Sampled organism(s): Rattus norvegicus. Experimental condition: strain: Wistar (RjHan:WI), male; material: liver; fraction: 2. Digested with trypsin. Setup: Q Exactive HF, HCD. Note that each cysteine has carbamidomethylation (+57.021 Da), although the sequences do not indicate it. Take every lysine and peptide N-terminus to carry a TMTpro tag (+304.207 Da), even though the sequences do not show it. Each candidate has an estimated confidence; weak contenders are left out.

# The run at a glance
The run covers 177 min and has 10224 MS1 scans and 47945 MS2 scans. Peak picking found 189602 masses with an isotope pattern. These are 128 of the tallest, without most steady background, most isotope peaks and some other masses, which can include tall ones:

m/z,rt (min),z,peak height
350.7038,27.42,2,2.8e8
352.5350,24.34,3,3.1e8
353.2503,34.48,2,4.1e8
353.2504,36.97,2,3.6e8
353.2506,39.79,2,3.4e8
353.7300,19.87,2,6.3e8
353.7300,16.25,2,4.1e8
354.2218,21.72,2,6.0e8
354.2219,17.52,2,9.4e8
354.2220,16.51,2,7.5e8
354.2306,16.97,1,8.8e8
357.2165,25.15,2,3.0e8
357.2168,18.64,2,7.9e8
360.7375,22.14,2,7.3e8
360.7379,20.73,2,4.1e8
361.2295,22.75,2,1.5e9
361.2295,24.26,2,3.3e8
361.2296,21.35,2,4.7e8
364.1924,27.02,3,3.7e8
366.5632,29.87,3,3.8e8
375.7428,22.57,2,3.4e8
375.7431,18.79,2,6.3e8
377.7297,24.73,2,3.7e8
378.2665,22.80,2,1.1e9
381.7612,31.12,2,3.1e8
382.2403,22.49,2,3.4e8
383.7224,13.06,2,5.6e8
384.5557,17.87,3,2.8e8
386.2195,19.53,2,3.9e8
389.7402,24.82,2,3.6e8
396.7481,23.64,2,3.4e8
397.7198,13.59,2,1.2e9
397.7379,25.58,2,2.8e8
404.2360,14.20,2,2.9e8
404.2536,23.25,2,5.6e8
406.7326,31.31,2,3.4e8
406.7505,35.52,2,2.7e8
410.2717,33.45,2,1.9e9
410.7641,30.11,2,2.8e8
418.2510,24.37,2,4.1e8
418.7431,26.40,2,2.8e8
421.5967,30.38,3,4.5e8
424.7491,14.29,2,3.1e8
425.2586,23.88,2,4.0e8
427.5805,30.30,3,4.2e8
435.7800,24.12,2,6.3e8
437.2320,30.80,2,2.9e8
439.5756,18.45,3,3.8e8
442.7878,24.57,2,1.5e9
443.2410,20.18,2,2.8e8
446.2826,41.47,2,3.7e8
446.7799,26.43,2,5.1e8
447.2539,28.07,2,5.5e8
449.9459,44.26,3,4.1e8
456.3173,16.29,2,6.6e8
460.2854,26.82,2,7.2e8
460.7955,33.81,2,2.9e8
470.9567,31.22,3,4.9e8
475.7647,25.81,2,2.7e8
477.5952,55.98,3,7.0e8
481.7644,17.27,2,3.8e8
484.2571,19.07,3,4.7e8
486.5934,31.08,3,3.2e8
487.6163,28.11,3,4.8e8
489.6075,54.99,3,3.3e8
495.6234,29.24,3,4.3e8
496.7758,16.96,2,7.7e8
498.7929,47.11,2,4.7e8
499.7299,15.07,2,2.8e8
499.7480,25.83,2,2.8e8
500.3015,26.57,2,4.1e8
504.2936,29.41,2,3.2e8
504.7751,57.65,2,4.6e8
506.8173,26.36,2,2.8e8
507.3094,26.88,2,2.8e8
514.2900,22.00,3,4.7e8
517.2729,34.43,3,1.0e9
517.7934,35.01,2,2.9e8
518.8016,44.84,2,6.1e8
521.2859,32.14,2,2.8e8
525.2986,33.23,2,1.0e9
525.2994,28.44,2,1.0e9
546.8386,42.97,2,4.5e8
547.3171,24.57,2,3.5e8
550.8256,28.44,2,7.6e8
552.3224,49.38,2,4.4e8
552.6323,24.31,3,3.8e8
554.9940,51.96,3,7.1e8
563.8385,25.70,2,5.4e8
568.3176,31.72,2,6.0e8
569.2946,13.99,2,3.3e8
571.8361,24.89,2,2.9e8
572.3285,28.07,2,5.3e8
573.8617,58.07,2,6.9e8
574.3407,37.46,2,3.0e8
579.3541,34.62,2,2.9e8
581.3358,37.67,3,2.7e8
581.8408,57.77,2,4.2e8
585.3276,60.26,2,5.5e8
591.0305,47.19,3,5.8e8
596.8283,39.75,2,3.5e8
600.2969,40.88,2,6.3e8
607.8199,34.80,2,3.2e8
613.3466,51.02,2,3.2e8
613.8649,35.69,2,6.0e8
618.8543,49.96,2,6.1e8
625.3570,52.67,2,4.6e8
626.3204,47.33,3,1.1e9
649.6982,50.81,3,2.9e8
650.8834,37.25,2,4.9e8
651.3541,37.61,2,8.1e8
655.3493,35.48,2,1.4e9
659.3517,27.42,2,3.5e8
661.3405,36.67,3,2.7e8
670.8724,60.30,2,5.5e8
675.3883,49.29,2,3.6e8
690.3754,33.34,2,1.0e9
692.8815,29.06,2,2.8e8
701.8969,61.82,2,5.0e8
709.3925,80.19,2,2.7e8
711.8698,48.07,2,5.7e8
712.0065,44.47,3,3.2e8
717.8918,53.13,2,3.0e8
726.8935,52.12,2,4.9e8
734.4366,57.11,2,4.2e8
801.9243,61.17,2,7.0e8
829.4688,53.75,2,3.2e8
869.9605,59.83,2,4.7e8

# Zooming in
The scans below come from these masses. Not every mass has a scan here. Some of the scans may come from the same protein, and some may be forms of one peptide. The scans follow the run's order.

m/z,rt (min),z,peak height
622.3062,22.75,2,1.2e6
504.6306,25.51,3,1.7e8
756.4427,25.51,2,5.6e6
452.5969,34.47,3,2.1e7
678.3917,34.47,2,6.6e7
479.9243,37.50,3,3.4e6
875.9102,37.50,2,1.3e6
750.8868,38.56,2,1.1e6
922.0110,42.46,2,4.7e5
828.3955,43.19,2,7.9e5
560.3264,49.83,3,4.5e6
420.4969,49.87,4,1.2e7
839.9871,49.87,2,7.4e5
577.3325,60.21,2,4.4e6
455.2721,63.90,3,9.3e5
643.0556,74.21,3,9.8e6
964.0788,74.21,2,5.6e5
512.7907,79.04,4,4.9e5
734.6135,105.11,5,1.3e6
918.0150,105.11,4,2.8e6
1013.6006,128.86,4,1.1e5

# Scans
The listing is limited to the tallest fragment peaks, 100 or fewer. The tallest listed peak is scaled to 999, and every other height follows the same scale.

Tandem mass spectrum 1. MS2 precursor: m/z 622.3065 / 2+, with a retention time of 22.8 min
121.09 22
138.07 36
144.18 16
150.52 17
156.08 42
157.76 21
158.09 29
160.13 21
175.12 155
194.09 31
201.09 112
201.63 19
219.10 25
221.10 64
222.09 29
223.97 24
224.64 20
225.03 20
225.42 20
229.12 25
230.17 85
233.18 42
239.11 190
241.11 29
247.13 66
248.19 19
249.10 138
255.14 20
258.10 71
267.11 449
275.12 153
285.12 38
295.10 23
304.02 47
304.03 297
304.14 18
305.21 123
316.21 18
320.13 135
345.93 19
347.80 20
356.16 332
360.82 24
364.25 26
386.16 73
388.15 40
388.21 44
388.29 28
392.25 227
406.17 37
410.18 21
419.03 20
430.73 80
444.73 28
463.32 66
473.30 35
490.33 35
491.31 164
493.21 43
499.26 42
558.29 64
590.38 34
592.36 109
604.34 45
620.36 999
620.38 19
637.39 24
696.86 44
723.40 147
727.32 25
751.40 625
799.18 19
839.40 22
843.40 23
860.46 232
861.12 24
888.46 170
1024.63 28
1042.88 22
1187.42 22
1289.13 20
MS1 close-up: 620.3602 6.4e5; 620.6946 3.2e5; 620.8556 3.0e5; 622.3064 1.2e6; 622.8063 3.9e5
Ranking:
* SVEMHHEA (prob. 98%)
Assigned peaks:
- y2+ +EA, 219.10
- y3+ +H, 356.16
- y4+ +H, 493.21
- b1+ +S, 392.25
- b2+ +V, 491.31
- b3+ +E, 620.36
- b4+ +M, 751.40
- b5+ +H, 888.46
- b5++, 444.73
- y2-H2O+, 201.09
- b2-H2O+, 473.30
- a1+, 364.25
- a2+, 463.32
- a3+, 592.36
- a4+, 723.40
- a5+, 860.46
- int. VE, 229.12
- int. HE-CO, 239.11
- int. HH-CO, 247.13
- int. HE-H2O, 249.10
- int. HE, 267.11
- int. HH, 275.12
- int. MHH, 406.17
- whole tag, 305.21

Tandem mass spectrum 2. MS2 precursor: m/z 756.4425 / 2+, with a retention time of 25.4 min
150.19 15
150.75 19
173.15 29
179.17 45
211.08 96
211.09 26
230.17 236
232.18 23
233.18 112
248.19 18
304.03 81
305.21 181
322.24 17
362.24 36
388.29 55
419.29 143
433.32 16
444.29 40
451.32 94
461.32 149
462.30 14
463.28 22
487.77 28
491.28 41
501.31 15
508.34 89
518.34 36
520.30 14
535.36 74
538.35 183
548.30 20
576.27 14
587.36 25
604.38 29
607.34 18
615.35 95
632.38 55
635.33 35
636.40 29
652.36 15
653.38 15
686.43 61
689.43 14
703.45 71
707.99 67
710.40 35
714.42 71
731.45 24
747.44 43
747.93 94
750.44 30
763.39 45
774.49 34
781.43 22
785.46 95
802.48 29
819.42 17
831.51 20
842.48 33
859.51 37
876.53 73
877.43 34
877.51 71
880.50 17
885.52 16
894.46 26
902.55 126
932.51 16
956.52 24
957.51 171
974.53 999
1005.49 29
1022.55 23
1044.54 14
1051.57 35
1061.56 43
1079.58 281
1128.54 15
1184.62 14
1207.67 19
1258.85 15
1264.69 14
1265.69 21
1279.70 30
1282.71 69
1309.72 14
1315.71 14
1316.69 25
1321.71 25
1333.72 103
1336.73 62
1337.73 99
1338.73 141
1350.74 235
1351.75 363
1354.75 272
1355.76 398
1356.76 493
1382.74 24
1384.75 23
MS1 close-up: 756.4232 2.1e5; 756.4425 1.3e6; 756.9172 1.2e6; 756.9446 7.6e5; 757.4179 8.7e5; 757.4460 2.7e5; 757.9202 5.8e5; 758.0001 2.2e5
Ranking:
* RGNVAGDSK (prob. 99%)
Assigned peaks:
- y1+ +K, 451.32
- y2+ +S, 538.35
- y3+ +D, 653.38
- y4+ +G, 710.40
- y5+ +A, 781.43
- y6+ +V, 880.50
- y8+ +GN, 1051.57
- b1+ +R, 461.32
- b2+ +G, 518.34
- b3+ +N, 632.38
- b4+ +V, 731.45
- b5+ +A, 802.48
- b6+ +G, 859.51
- b7+ +D, 974.53
- b7++, 487.77
- b8+ +S, 1061.56
- b2-NH3+, 501.31
- b3-NH3+, 615.35
- b4-NH3+, 714.42
- b5-NH3+, 785.46
- b6-NH3+, 842.48
- b7-H2O+, 956.52
- b7-NH3+, 957.51
- b8-NH3+, 1044.54
- a1+, 433.32
- a3+, 604.38
- a4+, 703.45
- a5+, 774.49
- a6+, 831.51
- p-H2O++, 747.44
- p-NH3++, 747.93
- whole tag, 305.21
Likely interfering peptide: GEGSQNQGK, charge 2, m/z 756.92; its peaks: b2+ 491.28, y2+ 508.34, b3+ 548.30, b4+ 635.33, y3+ 636.40, y4+ 750.44, b5+ 763.39, b6+ 877.43, b7+ 1005.49, y7+ 1022.55

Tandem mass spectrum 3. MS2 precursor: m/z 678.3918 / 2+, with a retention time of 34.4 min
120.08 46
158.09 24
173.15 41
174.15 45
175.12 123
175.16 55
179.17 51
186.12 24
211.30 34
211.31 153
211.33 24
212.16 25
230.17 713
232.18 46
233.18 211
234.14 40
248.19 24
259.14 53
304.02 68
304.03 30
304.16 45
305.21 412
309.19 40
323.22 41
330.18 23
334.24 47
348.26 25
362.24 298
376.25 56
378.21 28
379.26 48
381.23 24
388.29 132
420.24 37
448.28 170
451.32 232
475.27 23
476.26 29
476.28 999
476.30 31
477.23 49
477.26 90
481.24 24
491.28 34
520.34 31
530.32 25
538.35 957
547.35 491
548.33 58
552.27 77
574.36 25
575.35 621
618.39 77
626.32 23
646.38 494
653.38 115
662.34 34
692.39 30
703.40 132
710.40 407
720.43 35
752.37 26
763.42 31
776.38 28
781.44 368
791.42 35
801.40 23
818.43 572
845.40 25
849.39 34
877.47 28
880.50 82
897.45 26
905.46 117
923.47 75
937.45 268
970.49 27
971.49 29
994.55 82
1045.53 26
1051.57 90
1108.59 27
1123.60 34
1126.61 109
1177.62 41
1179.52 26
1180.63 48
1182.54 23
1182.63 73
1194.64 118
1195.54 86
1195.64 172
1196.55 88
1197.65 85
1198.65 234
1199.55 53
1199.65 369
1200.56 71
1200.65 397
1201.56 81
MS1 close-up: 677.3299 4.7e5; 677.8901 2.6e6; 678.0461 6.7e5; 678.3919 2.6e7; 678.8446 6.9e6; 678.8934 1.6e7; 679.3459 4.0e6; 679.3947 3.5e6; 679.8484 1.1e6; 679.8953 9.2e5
Compared with scan 2, the neutral mass is about 156.10 Da lighter. The peaks in common include that scan's y1+, y2+, y3+, y4+, y5+ and y6+. Moved by the same mass: that scan's b2+ to 362.24 (b1+ here), b3+ to 476.28 (b2+ here), b4+ to 575.35 (b3+ here), b5+ to 646.38 (b4+ here), b6+ to 703.40 (b5+ here).
Ranking:
* GNVAGDSK (prob. 99%)
Assigned peaks:
- y1+ +K, 451.32
- y2+ +S, 538.35
- y3+ +D, 653.38
- y4+ +G, 710.40
- y5+ +A, 781.44
- y6+ +V, 880.50
- y7+ +N, 994.55
- b1+ +G, 362.24
- b2+ +N, 476.28
- b3+ +V, 575.35
- b4+ +A, 646.38
- b5+ +G, 703.40
- b6+ +D, 818.43
- b7+ +S, 905.46
- y2-H2O+, 520.34
- y4-H2O+, 692.39
- y5-H2O+, 763.42
- b6-NH3+, 801.40
- a1+, 334.24
- a2+, 448.28
- a3+, 547.35
- a4+, 618.39
- a7+, 877.47
- whole tag, 305.21
Likely interfering peptide: DANGNSFATR, charge 2, m/z 678.85; its peaks: y1+ 175.12, b2+ 491.28, b4+ 662.34, y7+ 752.37, b5+ 776.38, y9+ 937.45

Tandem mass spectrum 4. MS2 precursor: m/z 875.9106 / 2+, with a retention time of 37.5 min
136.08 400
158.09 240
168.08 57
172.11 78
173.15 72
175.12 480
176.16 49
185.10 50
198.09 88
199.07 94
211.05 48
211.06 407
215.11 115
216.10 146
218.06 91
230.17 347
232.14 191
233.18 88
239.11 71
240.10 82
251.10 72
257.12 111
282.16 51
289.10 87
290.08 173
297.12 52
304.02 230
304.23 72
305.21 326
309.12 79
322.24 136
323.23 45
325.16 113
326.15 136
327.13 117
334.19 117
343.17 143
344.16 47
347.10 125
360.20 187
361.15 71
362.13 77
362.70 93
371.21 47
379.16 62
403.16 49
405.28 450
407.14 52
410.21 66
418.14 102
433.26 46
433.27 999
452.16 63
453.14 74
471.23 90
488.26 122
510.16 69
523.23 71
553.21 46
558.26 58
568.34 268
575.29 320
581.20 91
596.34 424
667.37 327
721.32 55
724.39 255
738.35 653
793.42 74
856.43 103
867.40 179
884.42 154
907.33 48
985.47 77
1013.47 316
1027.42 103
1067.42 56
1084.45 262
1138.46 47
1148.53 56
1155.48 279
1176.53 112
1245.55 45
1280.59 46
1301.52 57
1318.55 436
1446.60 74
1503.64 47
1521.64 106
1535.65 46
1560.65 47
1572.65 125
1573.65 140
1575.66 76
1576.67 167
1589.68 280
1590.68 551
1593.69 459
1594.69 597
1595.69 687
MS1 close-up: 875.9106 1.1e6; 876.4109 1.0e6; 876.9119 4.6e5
Ranking:
* QYAGCEYSQQGR (prob. 99%)
Assigned peaks:
- y1+ +R, 175.12
- y2+ +G, 232.14
- y3+ +Q, 360.20
- y4+ +Q, 488.26
- y5+ +S, 575.29
- y6+ +Y, 738.35
- y7+ +E, 867.40
- y8+ +C, 1027.42
- y9+ +G, 1084.45
- y10+ +A, 1155.48
- y11+ +Y, 1318.55
- b1+ +Q, 433.27
- b2+ +Y, 596.34
- b3+ +A, 667.37
- b4+ +G, 724.39
- b5+ +C, 884.42
- b6+ +E, 1013.47
- b7+ +Y, 1176.53
- y1-NH3+, 158.09
- y2-NH3+, 215.11
- y3-NH3+, 343.17
- y4-NH3+, 471.23
- y5-NH3+, 558.26
- y6-NH3+, 721.32
- y9-NH3+, 1067.42
- y10-NH3+, 1138.46
- y11-NH3+, 1301.52
- b8-H2O+, 1245.55
- a1+, 405.28
- a2+, 568.34
- a5+, 856.43
- a6+, 985.47
- a7+, 1148.53
- int. SQ-H2O, 198.09
- int. SQ, 216.10
- int. GC, 218.06
- int. YS, 251.10
- int. QQ, 257.12
- int. AGC, 289.10
- int. CE, 290.08
- int. SQQ-H2O, 326.15
- int. SQQ, 344.16
- int. GCE, 347.10
- int. YSQ-H2O, 361.15
- int. YSQ, 379.16
- int. AGCE, 418.14
- int. YAGC, 452.16
- int. CEY, 453.14
- int. GCEY, 510.16
- imm. Y, 136.08
- whole tag, 305.21

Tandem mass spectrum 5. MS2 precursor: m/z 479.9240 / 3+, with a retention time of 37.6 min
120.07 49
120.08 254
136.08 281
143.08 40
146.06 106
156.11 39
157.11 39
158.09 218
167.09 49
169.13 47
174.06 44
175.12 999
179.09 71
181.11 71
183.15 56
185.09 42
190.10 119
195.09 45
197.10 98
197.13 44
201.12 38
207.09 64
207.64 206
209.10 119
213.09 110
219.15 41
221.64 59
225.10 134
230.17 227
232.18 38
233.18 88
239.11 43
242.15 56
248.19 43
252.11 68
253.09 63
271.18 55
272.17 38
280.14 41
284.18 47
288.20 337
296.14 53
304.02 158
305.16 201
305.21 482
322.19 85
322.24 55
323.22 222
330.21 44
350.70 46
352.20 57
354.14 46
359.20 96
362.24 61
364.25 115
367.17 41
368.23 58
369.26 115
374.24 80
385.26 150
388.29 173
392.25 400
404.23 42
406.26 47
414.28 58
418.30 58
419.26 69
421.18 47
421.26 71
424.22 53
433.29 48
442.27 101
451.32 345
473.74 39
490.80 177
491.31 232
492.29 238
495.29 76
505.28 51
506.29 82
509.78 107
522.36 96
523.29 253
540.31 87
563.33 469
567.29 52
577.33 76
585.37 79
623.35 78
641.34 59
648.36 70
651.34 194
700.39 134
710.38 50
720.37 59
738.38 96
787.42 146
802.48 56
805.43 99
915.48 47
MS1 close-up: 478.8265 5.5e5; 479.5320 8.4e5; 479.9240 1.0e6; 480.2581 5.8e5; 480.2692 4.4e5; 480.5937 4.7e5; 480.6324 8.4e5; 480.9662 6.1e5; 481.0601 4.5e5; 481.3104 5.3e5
Ranking:
* SMQSHAAVFR (prob. 99%)
Assigned peaks:
- y1+ +R, 175.12
- y2+ +F, 322.19
- y3+ +V, 421.26
- y4+ +A, 492.29
- y5+ +A, 563.33
- y6+ +H, 700.39
- y6++, 350.70
- y7+ +S, 787.42
- y8+ +Q, 915.48
- b1+ +S, 392.25
- b2+ +M, 523.29
- b3+ +Q, 651.34
- b4+ +S, 738.38
- b6++ +HA, 473.74
- y1-H2O+, 157.11
- y1-NH3+, 158.09
- y2-NH3+, 305.16
- y3-NH3+, 404.23
- b2-H2O+, 505.28
- b4-H2O+, 720.37
- a1+, 364.25
- a2+, 495.29
- a3+, 623.35
- a4+, 710.38
- int. AAV, 242.15
- int. HAA, 280.14
- int. SHA, 296.14
- int. SHAA, 367.17
- imm. F, 120.08
- whole tag, 305.21

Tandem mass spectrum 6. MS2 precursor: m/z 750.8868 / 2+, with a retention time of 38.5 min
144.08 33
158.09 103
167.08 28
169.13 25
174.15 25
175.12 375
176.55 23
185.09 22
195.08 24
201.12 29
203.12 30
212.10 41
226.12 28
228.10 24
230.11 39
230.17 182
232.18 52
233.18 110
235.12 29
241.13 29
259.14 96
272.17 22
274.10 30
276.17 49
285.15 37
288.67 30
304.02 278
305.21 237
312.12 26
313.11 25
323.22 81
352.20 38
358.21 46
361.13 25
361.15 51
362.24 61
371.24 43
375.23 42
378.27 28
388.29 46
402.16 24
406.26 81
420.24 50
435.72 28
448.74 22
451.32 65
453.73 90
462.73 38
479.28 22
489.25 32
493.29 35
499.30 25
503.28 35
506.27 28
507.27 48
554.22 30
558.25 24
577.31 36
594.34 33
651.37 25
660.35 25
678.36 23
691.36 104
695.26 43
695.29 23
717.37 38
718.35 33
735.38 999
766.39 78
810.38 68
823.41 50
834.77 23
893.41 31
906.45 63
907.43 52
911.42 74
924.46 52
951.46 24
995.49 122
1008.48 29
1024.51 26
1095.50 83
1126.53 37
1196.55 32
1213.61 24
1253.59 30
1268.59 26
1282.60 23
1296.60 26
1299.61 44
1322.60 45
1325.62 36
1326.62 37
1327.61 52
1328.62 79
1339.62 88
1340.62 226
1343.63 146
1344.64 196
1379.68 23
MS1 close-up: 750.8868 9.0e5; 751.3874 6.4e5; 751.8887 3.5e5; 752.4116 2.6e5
Ranking:
* TSTGDGTAMVTR (prob. 99%)
Assigned peaks:
- y1+ +R, 175.12
- y2+ +T, 276.17
- y3+ +V, 375.23
- y4+ +M, 506.27
- y5+ +A, 577.31
- y6+ +T, 678.36
- y7+ +G, 735.38
- y9+ +GD, 907.43
- y10+ +T, 1008.48
- y11+ +S, 1095.50
- b1+ +T, 406.26
- b2+ +S, 493.29
- b3+ +T, 594.34
- b4+ +G, 651.37
- b5+ +D, 766.39
- b6+ +G, 823.41
- b7+ +T, 924.46
- b8+ +A, 995.49
- b9+ +M, 1126.53
- y1-NH3+, 158.09
- y2-NH3+, 259.14
- y3-NH3+, 358.21
- y4-NH3+, 489.25
- y6-H2O+, 660.35
- y7-H2O+, 717.37
- y7-NH3+, 718.35
- b7-H2O+, 906.45
- a1+, 378.27
- int. VT, 201.12
- int. GTA-H2O, 212.10
- int. GTA, 230.11
- int. TGD, 274.10
- int. STGD, 361.13
- int. GTAM, 361.15
- whole tag, 305.21

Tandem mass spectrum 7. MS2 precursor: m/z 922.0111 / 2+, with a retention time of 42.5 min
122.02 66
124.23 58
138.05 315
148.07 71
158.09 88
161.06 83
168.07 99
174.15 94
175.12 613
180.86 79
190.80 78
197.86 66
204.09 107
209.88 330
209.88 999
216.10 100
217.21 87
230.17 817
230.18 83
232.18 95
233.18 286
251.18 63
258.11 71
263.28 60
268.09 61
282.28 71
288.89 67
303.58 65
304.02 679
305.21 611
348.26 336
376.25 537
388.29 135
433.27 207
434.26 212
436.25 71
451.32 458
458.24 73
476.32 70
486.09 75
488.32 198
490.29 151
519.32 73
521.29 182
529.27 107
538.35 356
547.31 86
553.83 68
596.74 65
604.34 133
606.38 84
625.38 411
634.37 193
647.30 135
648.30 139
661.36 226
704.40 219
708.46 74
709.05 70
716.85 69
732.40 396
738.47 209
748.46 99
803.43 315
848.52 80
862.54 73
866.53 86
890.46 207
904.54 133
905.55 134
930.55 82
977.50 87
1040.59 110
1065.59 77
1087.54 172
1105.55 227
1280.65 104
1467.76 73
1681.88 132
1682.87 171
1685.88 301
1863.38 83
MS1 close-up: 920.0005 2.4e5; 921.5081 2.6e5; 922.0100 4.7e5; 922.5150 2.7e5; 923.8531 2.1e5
Ranking:
* AGGGGGAASSQLSSK (prob. 99%)
Assigned peaks:
- y1+ +K, 451.32
- y2+ +S, 538.35
- y3+ +S, 625.38
- y4+ +L, 738.47
- y5+ +Q, 866.53
- y7+ +SS, 1040.59
- b1+ +A, 376.25
- b2+ +G, 433.27
- b3+ +G, 490.29
- b4+ +G, 547.31
- b5+ +G, 604.34
- b6+ +G, 661.36
- b7+ +A, 732.40
- b8+ +A, 803.43
- b9+ +S, 890.46
- b10+ +S, 977.50
- b11+ +Q, 1105.55
- y5-H2O+, 848.52
- b11-H2O+, 1087.54
- a1+, 348.26
- a4+, 519.32
- a7+, 704.40
- whole tag, 305.21

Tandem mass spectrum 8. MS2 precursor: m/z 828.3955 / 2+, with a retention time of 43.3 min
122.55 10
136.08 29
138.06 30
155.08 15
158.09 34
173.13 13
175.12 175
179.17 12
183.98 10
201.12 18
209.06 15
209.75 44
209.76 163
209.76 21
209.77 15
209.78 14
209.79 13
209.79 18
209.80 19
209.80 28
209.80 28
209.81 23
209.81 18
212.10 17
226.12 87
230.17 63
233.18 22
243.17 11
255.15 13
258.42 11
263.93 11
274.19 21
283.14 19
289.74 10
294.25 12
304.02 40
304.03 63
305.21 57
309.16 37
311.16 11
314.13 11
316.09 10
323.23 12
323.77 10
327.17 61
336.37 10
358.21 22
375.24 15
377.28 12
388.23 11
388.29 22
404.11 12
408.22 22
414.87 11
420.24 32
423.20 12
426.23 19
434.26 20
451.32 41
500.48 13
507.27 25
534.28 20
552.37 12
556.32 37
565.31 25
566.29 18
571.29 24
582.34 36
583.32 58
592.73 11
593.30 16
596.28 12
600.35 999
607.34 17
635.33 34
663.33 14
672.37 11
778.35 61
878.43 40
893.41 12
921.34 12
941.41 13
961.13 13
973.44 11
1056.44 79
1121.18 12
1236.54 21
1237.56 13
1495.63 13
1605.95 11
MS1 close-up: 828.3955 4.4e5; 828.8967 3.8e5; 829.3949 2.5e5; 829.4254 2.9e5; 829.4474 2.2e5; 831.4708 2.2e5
Ranking:
* DNEDYDPQTVR (prob. 99%)
Assigned peaks:
- y1+ +R, 175.12
- y2+ +V, 274.19
- y3+ +T, 375.24
- y5+ +PQ, 600.35
- y7+ +YD, 878.43
- y10+ +NED, 1236.54
- b1+ +D, 420.24
- b2+ +N, 534.28
- b3+ +E, 663.33
- b4+ +D, 778.35
- b5+ +Y, 941.41
- b6+ +D, 1056.44
- y1-NH3+, 158.09
- y3-NH3+, 358.21
- y5-H2O+, 582.34
- y5-NH3+, 583.32
- a3+, 635.33
- int. TV-CO, 173.13
- int. TV, 201.12
- int. PQ, 226.12
- int. PQT-H2O, 309.16
- int. PQT, 327.17
- int. PQTV, 426.23
- imm. Y, 136.08
- whole tag, 305.21

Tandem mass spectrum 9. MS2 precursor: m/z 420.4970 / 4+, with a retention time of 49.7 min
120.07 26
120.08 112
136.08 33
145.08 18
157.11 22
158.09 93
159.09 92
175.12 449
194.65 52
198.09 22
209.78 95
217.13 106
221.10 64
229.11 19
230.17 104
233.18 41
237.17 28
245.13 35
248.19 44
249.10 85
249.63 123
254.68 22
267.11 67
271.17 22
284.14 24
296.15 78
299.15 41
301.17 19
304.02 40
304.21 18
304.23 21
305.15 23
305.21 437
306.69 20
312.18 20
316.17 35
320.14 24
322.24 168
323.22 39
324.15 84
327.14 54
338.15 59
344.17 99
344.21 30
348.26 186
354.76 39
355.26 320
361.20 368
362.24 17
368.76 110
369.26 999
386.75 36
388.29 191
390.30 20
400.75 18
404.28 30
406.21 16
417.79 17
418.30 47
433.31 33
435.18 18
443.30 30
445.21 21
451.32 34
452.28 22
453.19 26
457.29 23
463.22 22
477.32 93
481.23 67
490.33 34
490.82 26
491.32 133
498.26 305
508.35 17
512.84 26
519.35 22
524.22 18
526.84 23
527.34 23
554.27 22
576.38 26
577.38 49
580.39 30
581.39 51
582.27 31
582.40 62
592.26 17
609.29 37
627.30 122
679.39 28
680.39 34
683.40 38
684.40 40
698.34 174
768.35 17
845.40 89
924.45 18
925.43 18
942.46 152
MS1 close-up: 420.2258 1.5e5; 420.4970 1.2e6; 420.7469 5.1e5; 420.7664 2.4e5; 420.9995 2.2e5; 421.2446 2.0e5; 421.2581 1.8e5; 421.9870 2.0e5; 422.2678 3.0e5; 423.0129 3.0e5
Ranking:
* KPFAEHWR (prob. 99%)
Assigned peaks:
- y1+ +R, 175.12
- y2+ +W, 361.20
- y3+ +H, 498.26
- y3++, 249.63
- y4+ +E, 627.30
- y5+ +A, 698.34
- y6+ +F, 845.40
- y7+ +P, 942.46
- b1++ +K, 369.26
- b2++ +P, 417.79
- b3++ +F, 491.32
- b4++ +A, 526.84
- y1-H2O+, 157.11
- y1-NH3+, 158.09
- y2-NH3+, 344.17
- y3-NH3+, 481.23
- y4-H2O+, 609.29
- y4-H2O++, 305.15
- y7-H2O+, 924.45
- y7-NH3+, 925.43
- y7-NH3++, 463.22
- int. PF-CO, 217.13
- int. PF, 245.13
- int. EH-H2O, 249.10
- int. EH, 267.11
- int. HW-CO, 296.15
- int. PFA, 316.17
- int. AEH-H2O, 320.14
- int. HW, 324.15
- int. AEH, 338.15
- int. EHW-H2O, 435.18
- int. PFAE, 445.21
- int. EHW, 453.19
- int. AEHW, 524.22
- int. PFAEH, 582.27
- int. PFAEHW, 768.35
- imm. F, 120.08
- imm. W, 159.09
- whole tag, 305.21
- b4++ M+1, 527.34

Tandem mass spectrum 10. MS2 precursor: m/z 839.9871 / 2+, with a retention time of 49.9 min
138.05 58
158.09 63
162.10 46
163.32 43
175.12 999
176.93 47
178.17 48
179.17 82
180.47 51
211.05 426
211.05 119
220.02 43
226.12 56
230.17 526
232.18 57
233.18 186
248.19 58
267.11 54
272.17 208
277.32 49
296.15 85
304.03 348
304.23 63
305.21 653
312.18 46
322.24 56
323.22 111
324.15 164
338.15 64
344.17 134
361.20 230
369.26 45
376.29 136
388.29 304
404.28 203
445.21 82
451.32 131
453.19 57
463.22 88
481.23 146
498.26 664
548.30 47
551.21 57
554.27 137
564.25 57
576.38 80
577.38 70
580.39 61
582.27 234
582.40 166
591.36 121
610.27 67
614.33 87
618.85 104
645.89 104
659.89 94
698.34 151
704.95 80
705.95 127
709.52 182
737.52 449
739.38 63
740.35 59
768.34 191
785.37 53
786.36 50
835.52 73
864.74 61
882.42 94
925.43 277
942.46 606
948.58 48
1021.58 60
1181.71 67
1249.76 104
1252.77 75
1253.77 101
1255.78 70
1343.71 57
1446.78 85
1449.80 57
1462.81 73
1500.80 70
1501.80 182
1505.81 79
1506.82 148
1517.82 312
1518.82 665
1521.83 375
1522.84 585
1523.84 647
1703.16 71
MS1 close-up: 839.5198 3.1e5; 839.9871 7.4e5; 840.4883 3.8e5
Same neutral mass as scan 9, at another charge and at about the same time. Shared peaks include scan 9's y1+, y2+, y3+, y5+ and y7+.
Ranking:
* KPFAEHWR (prob. 95%)
Assigned peaks:
- y1+ +R, 175.12
- y2+ +W, 361.20
- y3+ +H, 498.26
- y5+ +AE, 698.34
- y7+ +PF, 942.46
- b1+ +K, 737.52
- b5+, 1181.71
- b5++, 591.36
- b6++ +H, 659.89
- y1-NH3+, 158.09
- y2-NH3+, 344.17
- y3-NH3+, 481.23
- y4-NH3+, 610.27
- y7-NH3+, 925.43
- y7-NH3++, 463.22
- a1+, 709.52
- int. AEH, 338.15
- int. PFAE, 445.21
- int. EHW, 453.19
- int. PFAEH, 582.27
- int. PFAEHW, 768.34
- whole tag, 305.21

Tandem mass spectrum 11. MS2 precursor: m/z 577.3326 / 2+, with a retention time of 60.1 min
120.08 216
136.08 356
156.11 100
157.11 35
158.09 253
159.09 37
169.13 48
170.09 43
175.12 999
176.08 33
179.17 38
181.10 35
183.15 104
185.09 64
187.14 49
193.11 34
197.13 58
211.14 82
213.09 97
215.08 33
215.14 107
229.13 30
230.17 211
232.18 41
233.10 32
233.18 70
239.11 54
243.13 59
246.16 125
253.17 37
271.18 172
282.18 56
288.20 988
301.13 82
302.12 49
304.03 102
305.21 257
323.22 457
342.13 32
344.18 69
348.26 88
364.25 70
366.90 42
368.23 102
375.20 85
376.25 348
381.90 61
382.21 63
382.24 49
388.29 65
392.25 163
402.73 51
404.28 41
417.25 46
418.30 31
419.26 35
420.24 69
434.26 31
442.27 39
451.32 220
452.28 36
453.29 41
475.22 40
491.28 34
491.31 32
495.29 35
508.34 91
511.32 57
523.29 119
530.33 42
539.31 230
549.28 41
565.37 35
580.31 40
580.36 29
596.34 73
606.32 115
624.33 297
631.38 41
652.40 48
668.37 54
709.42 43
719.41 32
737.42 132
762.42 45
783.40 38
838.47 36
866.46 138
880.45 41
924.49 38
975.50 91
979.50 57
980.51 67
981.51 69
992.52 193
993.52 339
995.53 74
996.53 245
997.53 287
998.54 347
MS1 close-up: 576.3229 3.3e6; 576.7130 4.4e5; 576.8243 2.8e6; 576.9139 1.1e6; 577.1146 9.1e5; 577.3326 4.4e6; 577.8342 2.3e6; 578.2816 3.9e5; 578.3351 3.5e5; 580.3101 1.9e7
Ranking:
* SMTLEIR (prob. 99%)
Assigned peaks:
- y1+ +R, 175.12
- y2+ +I, 288.20
- y3+ +E, 417.25
- y4+ +L, 530.33
- y5+ +T, 631.38
- y6+ +M, 762.42
- b1+ +S, 392.25
- b2+ +M, 523.29
- b3+ +T, 624.33
- b4+ +L, 737.42
- b5+ +E, 866.46
- y1-H2O+, 157.11
- y1-NH3+, 158.09
- y2-NH3+, 271.18
- b3-H2O+, 606.32
- b4-H2O+, 719.41
- a1+, 364.25
- a2+, 495.29
- a3+, 596.34
- a4+, 709.42
- a5+, 838.47
- int. TLE, 344.18
- int. MTLE, 475.22
- whole tag, 305.21

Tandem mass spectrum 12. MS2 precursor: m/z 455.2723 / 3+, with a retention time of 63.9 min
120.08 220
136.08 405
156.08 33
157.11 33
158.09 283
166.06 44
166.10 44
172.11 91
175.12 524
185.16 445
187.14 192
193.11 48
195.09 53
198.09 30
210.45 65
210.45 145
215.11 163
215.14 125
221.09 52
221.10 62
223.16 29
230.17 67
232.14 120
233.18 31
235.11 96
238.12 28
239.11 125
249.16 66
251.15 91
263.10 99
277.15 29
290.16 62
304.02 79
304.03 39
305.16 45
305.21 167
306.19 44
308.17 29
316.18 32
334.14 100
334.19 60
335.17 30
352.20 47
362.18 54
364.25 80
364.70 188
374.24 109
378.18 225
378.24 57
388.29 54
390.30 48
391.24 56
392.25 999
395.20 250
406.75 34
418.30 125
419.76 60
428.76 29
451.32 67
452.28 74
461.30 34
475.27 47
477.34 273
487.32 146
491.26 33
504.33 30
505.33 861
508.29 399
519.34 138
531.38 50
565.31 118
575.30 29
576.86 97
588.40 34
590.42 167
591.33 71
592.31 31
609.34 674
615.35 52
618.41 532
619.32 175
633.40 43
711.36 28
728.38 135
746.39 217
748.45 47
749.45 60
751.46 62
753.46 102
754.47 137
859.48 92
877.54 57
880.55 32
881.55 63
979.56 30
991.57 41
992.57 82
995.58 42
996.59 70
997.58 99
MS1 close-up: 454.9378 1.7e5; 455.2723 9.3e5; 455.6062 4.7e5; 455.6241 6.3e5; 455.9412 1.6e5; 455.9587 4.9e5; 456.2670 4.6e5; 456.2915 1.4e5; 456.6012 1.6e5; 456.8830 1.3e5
Ranking:
* SLLHTLYGR (prob. 99%)
Assigned peaks:
- y1+ +R, 175.12
- y2+ +G, 232.14
- y3+ +Y, 395.20
- y4+ +L, 508.29
- y5+ +T, 609.34
- y6+ +H, 746.39
- y7+ +L, 859.48
- b1+ +S, 392.25
- b2+ +L, 505.33
- b3+ +L, 618.41
- b4++ +H, 378.24
- b5++ +T, 428.76
- y1-H2O+, 157.11
- y1-NH3+, 158.09
- y2-NH3+, 215.11
- y3-NH3+, 378.18
- y4-NH3+, 491.26
- y5-H2O+, 591.33
- y5-NH3+, 592.31
- y6-H2O+, 728.38
- y6-H2O++, 364.70
- b2-H2O+, 487.32
- b5-H2O++, 419.76
- a1+, 364.25
- a2+, 477.34
- a3+, 590.42
- int. TL-CO, 187.14
- int. TL, 215.14
- int. YG, 221.09
- int. HT-H2O, 221.10
- int. LH-CO, 223.16
- int. HT, 239.11
- int. LY-CO, 249.16
- int. LH, 251.15
- int. LY, 277.15
- int. LHT-H2O, 334.19
- int. LHT, 352.20
- imm. Y, 136.08
- whole tag, 305.21

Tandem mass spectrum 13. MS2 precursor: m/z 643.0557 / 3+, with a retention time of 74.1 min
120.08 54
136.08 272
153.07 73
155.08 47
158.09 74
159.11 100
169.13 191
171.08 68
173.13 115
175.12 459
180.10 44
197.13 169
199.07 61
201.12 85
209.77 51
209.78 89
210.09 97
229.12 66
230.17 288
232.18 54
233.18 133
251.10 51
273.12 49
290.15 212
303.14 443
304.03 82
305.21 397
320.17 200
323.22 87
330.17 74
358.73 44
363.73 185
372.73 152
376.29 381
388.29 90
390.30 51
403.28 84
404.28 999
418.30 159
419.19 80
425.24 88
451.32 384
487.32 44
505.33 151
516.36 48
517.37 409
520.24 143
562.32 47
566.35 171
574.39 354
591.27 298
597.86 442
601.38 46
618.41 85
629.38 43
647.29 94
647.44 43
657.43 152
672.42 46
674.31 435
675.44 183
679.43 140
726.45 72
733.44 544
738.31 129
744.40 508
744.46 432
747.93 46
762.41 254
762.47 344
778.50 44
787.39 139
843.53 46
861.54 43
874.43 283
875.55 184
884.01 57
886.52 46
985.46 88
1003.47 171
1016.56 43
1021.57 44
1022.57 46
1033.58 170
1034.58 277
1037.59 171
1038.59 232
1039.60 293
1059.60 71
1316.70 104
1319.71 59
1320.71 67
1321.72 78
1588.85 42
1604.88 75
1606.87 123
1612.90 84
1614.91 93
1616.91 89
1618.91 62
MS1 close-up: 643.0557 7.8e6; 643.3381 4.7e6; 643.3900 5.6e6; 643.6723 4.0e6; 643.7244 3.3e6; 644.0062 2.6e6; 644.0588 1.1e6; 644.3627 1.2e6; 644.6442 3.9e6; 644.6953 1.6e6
Ranking:
* VTLDYRPVIDK (prob. 99%)
Assigned peaks:
- y1+ +K, 451.32
- y2+ +D, 566.35
- y3+ +I, 679.43
- y4+ +V, 778.50
- y5+ +P, 875.55
- y7++ +YR, 597.86
- b1+ +V, 404.28
- b2+ +T, 505.33
- b3+ +L, 618.41
- b4+ +D, 733.44
- b2-H2O+, 487.32
- a1+, 376.29
- int. TLD, 330.17
- int. PVID, 425.24
- imm. Y, 136.08
- whole tag, 305.21

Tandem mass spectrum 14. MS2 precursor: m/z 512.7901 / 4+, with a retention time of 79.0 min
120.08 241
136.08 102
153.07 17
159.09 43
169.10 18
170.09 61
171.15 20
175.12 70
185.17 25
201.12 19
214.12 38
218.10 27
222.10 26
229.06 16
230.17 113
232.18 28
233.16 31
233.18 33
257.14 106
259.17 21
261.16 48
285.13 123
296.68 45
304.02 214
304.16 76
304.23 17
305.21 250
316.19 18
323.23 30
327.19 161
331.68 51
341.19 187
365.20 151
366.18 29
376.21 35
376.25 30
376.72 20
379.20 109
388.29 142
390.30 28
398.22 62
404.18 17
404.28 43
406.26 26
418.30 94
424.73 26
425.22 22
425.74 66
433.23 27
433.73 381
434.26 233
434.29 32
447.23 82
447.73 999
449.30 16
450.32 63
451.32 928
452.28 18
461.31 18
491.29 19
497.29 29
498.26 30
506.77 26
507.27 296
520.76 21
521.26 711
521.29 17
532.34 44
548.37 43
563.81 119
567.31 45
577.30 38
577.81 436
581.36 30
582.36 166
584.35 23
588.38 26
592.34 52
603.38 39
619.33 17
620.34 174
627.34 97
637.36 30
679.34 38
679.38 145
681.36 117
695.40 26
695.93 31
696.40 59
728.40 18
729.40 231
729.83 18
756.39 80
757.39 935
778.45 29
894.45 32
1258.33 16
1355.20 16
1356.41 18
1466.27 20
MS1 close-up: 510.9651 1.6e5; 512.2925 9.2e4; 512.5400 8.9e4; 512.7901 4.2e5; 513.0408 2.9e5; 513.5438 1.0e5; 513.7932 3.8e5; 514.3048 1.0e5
Ranking:
* EWHHFLVVNMK (prob. 99%)
Assigned peaks:
- y1+ +K, 451.32
- y2+ +M, 582.36
- y3+ +N, 696.40
- b1+ +E, 434.26
- b2+ +W, 620.34
- b3+ +H, 757.39
- b3++, 379.20
- b4+ +H, 894.45
- b4++, 447.73
- b5++ +F, 521.26
- b6++ +L, 577.81
- b7++ +V, 627.34
- y1-NH3+, 434.29
- y3-NH3+, 679.38
- y4-NH3+, 778.45
- a1+, 406.26
- a2+, 592.34
- a3+, 729.40
- int. VN, 214.12
- int. FL-CO, 233.16
- int. HF-CO, 257.14
- int. FL, 261.16
- int. HF, 285.13
- int. HFL, 398.22
- int. HFLV, 497.29
- imm. F, 120.08
- imm. W, 159.09
- whole tag, 305.21

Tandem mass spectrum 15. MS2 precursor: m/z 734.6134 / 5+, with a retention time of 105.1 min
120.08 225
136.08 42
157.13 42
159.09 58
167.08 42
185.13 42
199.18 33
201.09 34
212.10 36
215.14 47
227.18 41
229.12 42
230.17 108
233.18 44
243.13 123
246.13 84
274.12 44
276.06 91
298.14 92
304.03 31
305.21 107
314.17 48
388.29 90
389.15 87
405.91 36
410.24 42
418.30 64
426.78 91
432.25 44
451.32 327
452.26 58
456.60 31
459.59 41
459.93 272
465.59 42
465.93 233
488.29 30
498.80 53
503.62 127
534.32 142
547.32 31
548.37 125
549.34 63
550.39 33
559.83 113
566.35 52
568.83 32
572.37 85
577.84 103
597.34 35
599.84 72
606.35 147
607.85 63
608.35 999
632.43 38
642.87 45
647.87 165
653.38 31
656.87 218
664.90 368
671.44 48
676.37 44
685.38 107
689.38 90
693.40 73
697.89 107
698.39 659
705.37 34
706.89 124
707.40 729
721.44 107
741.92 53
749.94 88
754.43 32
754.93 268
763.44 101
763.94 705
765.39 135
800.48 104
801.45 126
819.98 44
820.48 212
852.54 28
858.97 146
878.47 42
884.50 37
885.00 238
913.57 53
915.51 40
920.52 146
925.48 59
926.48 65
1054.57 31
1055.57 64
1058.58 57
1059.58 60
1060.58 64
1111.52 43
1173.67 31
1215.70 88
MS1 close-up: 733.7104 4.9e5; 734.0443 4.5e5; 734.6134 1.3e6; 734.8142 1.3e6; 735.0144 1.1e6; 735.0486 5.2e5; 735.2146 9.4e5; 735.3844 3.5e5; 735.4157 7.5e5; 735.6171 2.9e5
Ranking:
* KDGSASGTTLLEALDCILPPTRPTDK (prob. 99%)
Assigned peaks:
- y1+ +K, 451.32
- y2+ +D, 566.35
- y7++, 559.83
- y8+ +P, 1215.70
- y8++, 608.35
- y8+++, 405.91
- y9++ +L, 664.90
- y10++ +I, 721.44
- y11++ +C, 801.45
- y12++ +D, 858.97
- y13++ +L, 915.51
- b2+ +KD, 852.54
- b2++, 426.78
- b4++ +GS, 498.80
- b5++ +A, 534.32
- b6++ +S, 577.84
- b7++ +G, 606.35
- b8++ +T, 656.87
- b9++ +T, 707.40
- b10++ +L, 763.94
- b11++ +L, 820.48
- b12++ +E, 885.00
- b13++ +A, 920.52
- y5-NH3++, 452.26
- y8-NH3++, 599.84
- b6-H2O++, 568.83
- b7-H2O++, 597.34
- b8-H2O++, 647.87
- b9-H2O++, 698.39
- b10-H2O++, 754.93
- int. AL-CO, 157.13
- int. AL, 185.13
- int. LL-CO, 199.18
- int. EA, 201.09
- int. TL, 215.14
- int. LL, 227.18
- int. LD, 229.12
- int. LE, 243.13
- int. CI-CO, 246.13
- int. CI, 274.12
- int. DC, 276.06
- int. LEA, 314.17
- int. LDC, 389.15
- whole tag, 305.21

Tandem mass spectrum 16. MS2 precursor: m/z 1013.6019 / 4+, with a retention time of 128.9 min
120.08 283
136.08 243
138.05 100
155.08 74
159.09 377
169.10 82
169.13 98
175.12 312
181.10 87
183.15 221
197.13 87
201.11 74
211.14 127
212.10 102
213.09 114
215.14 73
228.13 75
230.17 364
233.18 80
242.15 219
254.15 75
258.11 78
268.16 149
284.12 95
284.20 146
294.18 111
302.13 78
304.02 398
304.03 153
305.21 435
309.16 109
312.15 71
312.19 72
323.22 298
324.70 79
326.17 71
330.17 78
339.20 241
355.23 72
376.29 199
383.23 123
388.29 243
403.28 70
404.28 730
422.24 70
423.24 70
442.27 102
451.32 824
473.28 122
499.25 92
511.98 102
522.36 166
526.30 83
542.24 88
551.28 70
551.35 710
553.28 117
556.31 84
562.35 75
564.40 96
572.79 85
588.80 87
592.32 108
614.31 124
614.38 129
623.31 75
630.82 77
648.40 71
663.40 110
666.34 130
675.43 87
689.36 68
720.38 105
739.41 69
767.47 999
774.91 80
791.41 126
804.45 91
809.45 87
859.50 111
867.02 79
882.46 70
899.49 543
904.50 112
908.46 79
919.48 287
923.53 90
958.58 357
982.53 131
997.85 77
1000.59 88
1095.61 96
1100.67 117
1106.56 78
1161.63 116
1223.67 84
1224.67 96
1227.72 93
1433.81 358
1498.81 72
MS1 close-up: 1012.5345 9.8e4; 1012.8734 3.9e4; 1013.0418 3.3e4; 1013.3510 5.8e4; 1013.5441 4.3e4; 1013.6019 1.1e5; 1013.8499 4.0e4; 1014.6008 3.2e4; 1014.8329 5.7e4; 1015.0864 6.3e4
Ranking: unassigned

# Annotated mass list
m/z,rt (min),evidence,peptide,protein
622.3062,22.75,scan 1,SVEMHHEA,Eef1a1 (or a close relative)
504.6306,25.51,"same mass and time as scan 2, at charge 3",RGNVAGDSK,Eef1a1
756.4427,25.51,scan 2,RGNVAGDSK,Eef1a1
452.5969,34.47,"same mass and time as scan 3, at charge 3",GNVAGDSK,Eef1a1
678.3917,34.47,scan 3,GNVAGDSK,Eef1a1
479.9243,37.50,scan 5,SMQSHAAVFR,Sdha
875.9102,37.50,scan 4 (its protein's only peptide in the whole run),QYAGCEYSQQGR,Yipf5 (rests on one peptide)
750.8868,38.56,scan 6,TSTGDGTAMVTR,Sdha
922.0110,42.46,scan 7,AGGGGGAASSQLSSK,Cenpv
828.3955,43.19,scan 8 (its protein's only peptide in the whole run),DNEDYDPQTVR,Usp9x (rests on one peptide)
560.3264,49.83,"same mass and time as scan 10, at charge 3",KPFAEHWR,Sdha
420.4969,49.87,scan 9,KPFAEHWR,Sdha
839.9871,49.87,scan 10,KPFAEHWR,Sdha
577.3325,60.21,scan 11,SMTLEIR,Sdha
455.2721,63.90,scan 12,SLLHTLYGR,Sdha
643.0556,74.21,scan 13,VTLDYRPVIDK,Sdha
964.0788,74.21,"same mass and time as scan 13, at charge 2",VTLDYRPVIDK,Sdha
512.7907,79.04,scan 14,EWHHFLVVNMK,Pebp1
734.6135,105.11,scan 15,KDGSASGTTLLEALDCILPPTRPTDK,Eef1a1
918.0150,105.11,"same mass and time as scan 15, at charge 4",KDGSASGTTLLEALDCILPPTRPTDK,Eef1a1
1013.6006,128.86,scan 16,no label,-

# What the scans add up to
- Scans 1, 2, 3 and 15: 4 peptides of Elongation factor 1-alpha 1 (Eef1a1, P62630). These scans cover residues 219-244, 291-298 and 322-330 of its 462 residues. 1 of the peptides could also come from a close relative.
- Scans 5, 6, 9, 10, 11, 12 and 13: 6 peptides of Succinate dehydrogenase [ubiquinone] flavoprotein subunit, mitochondrial (Sdha, Q920L2). These scans cover residues 191-199, 263-274, 338-344, 510-519, 608-615 and 629-639 of its 656 residues.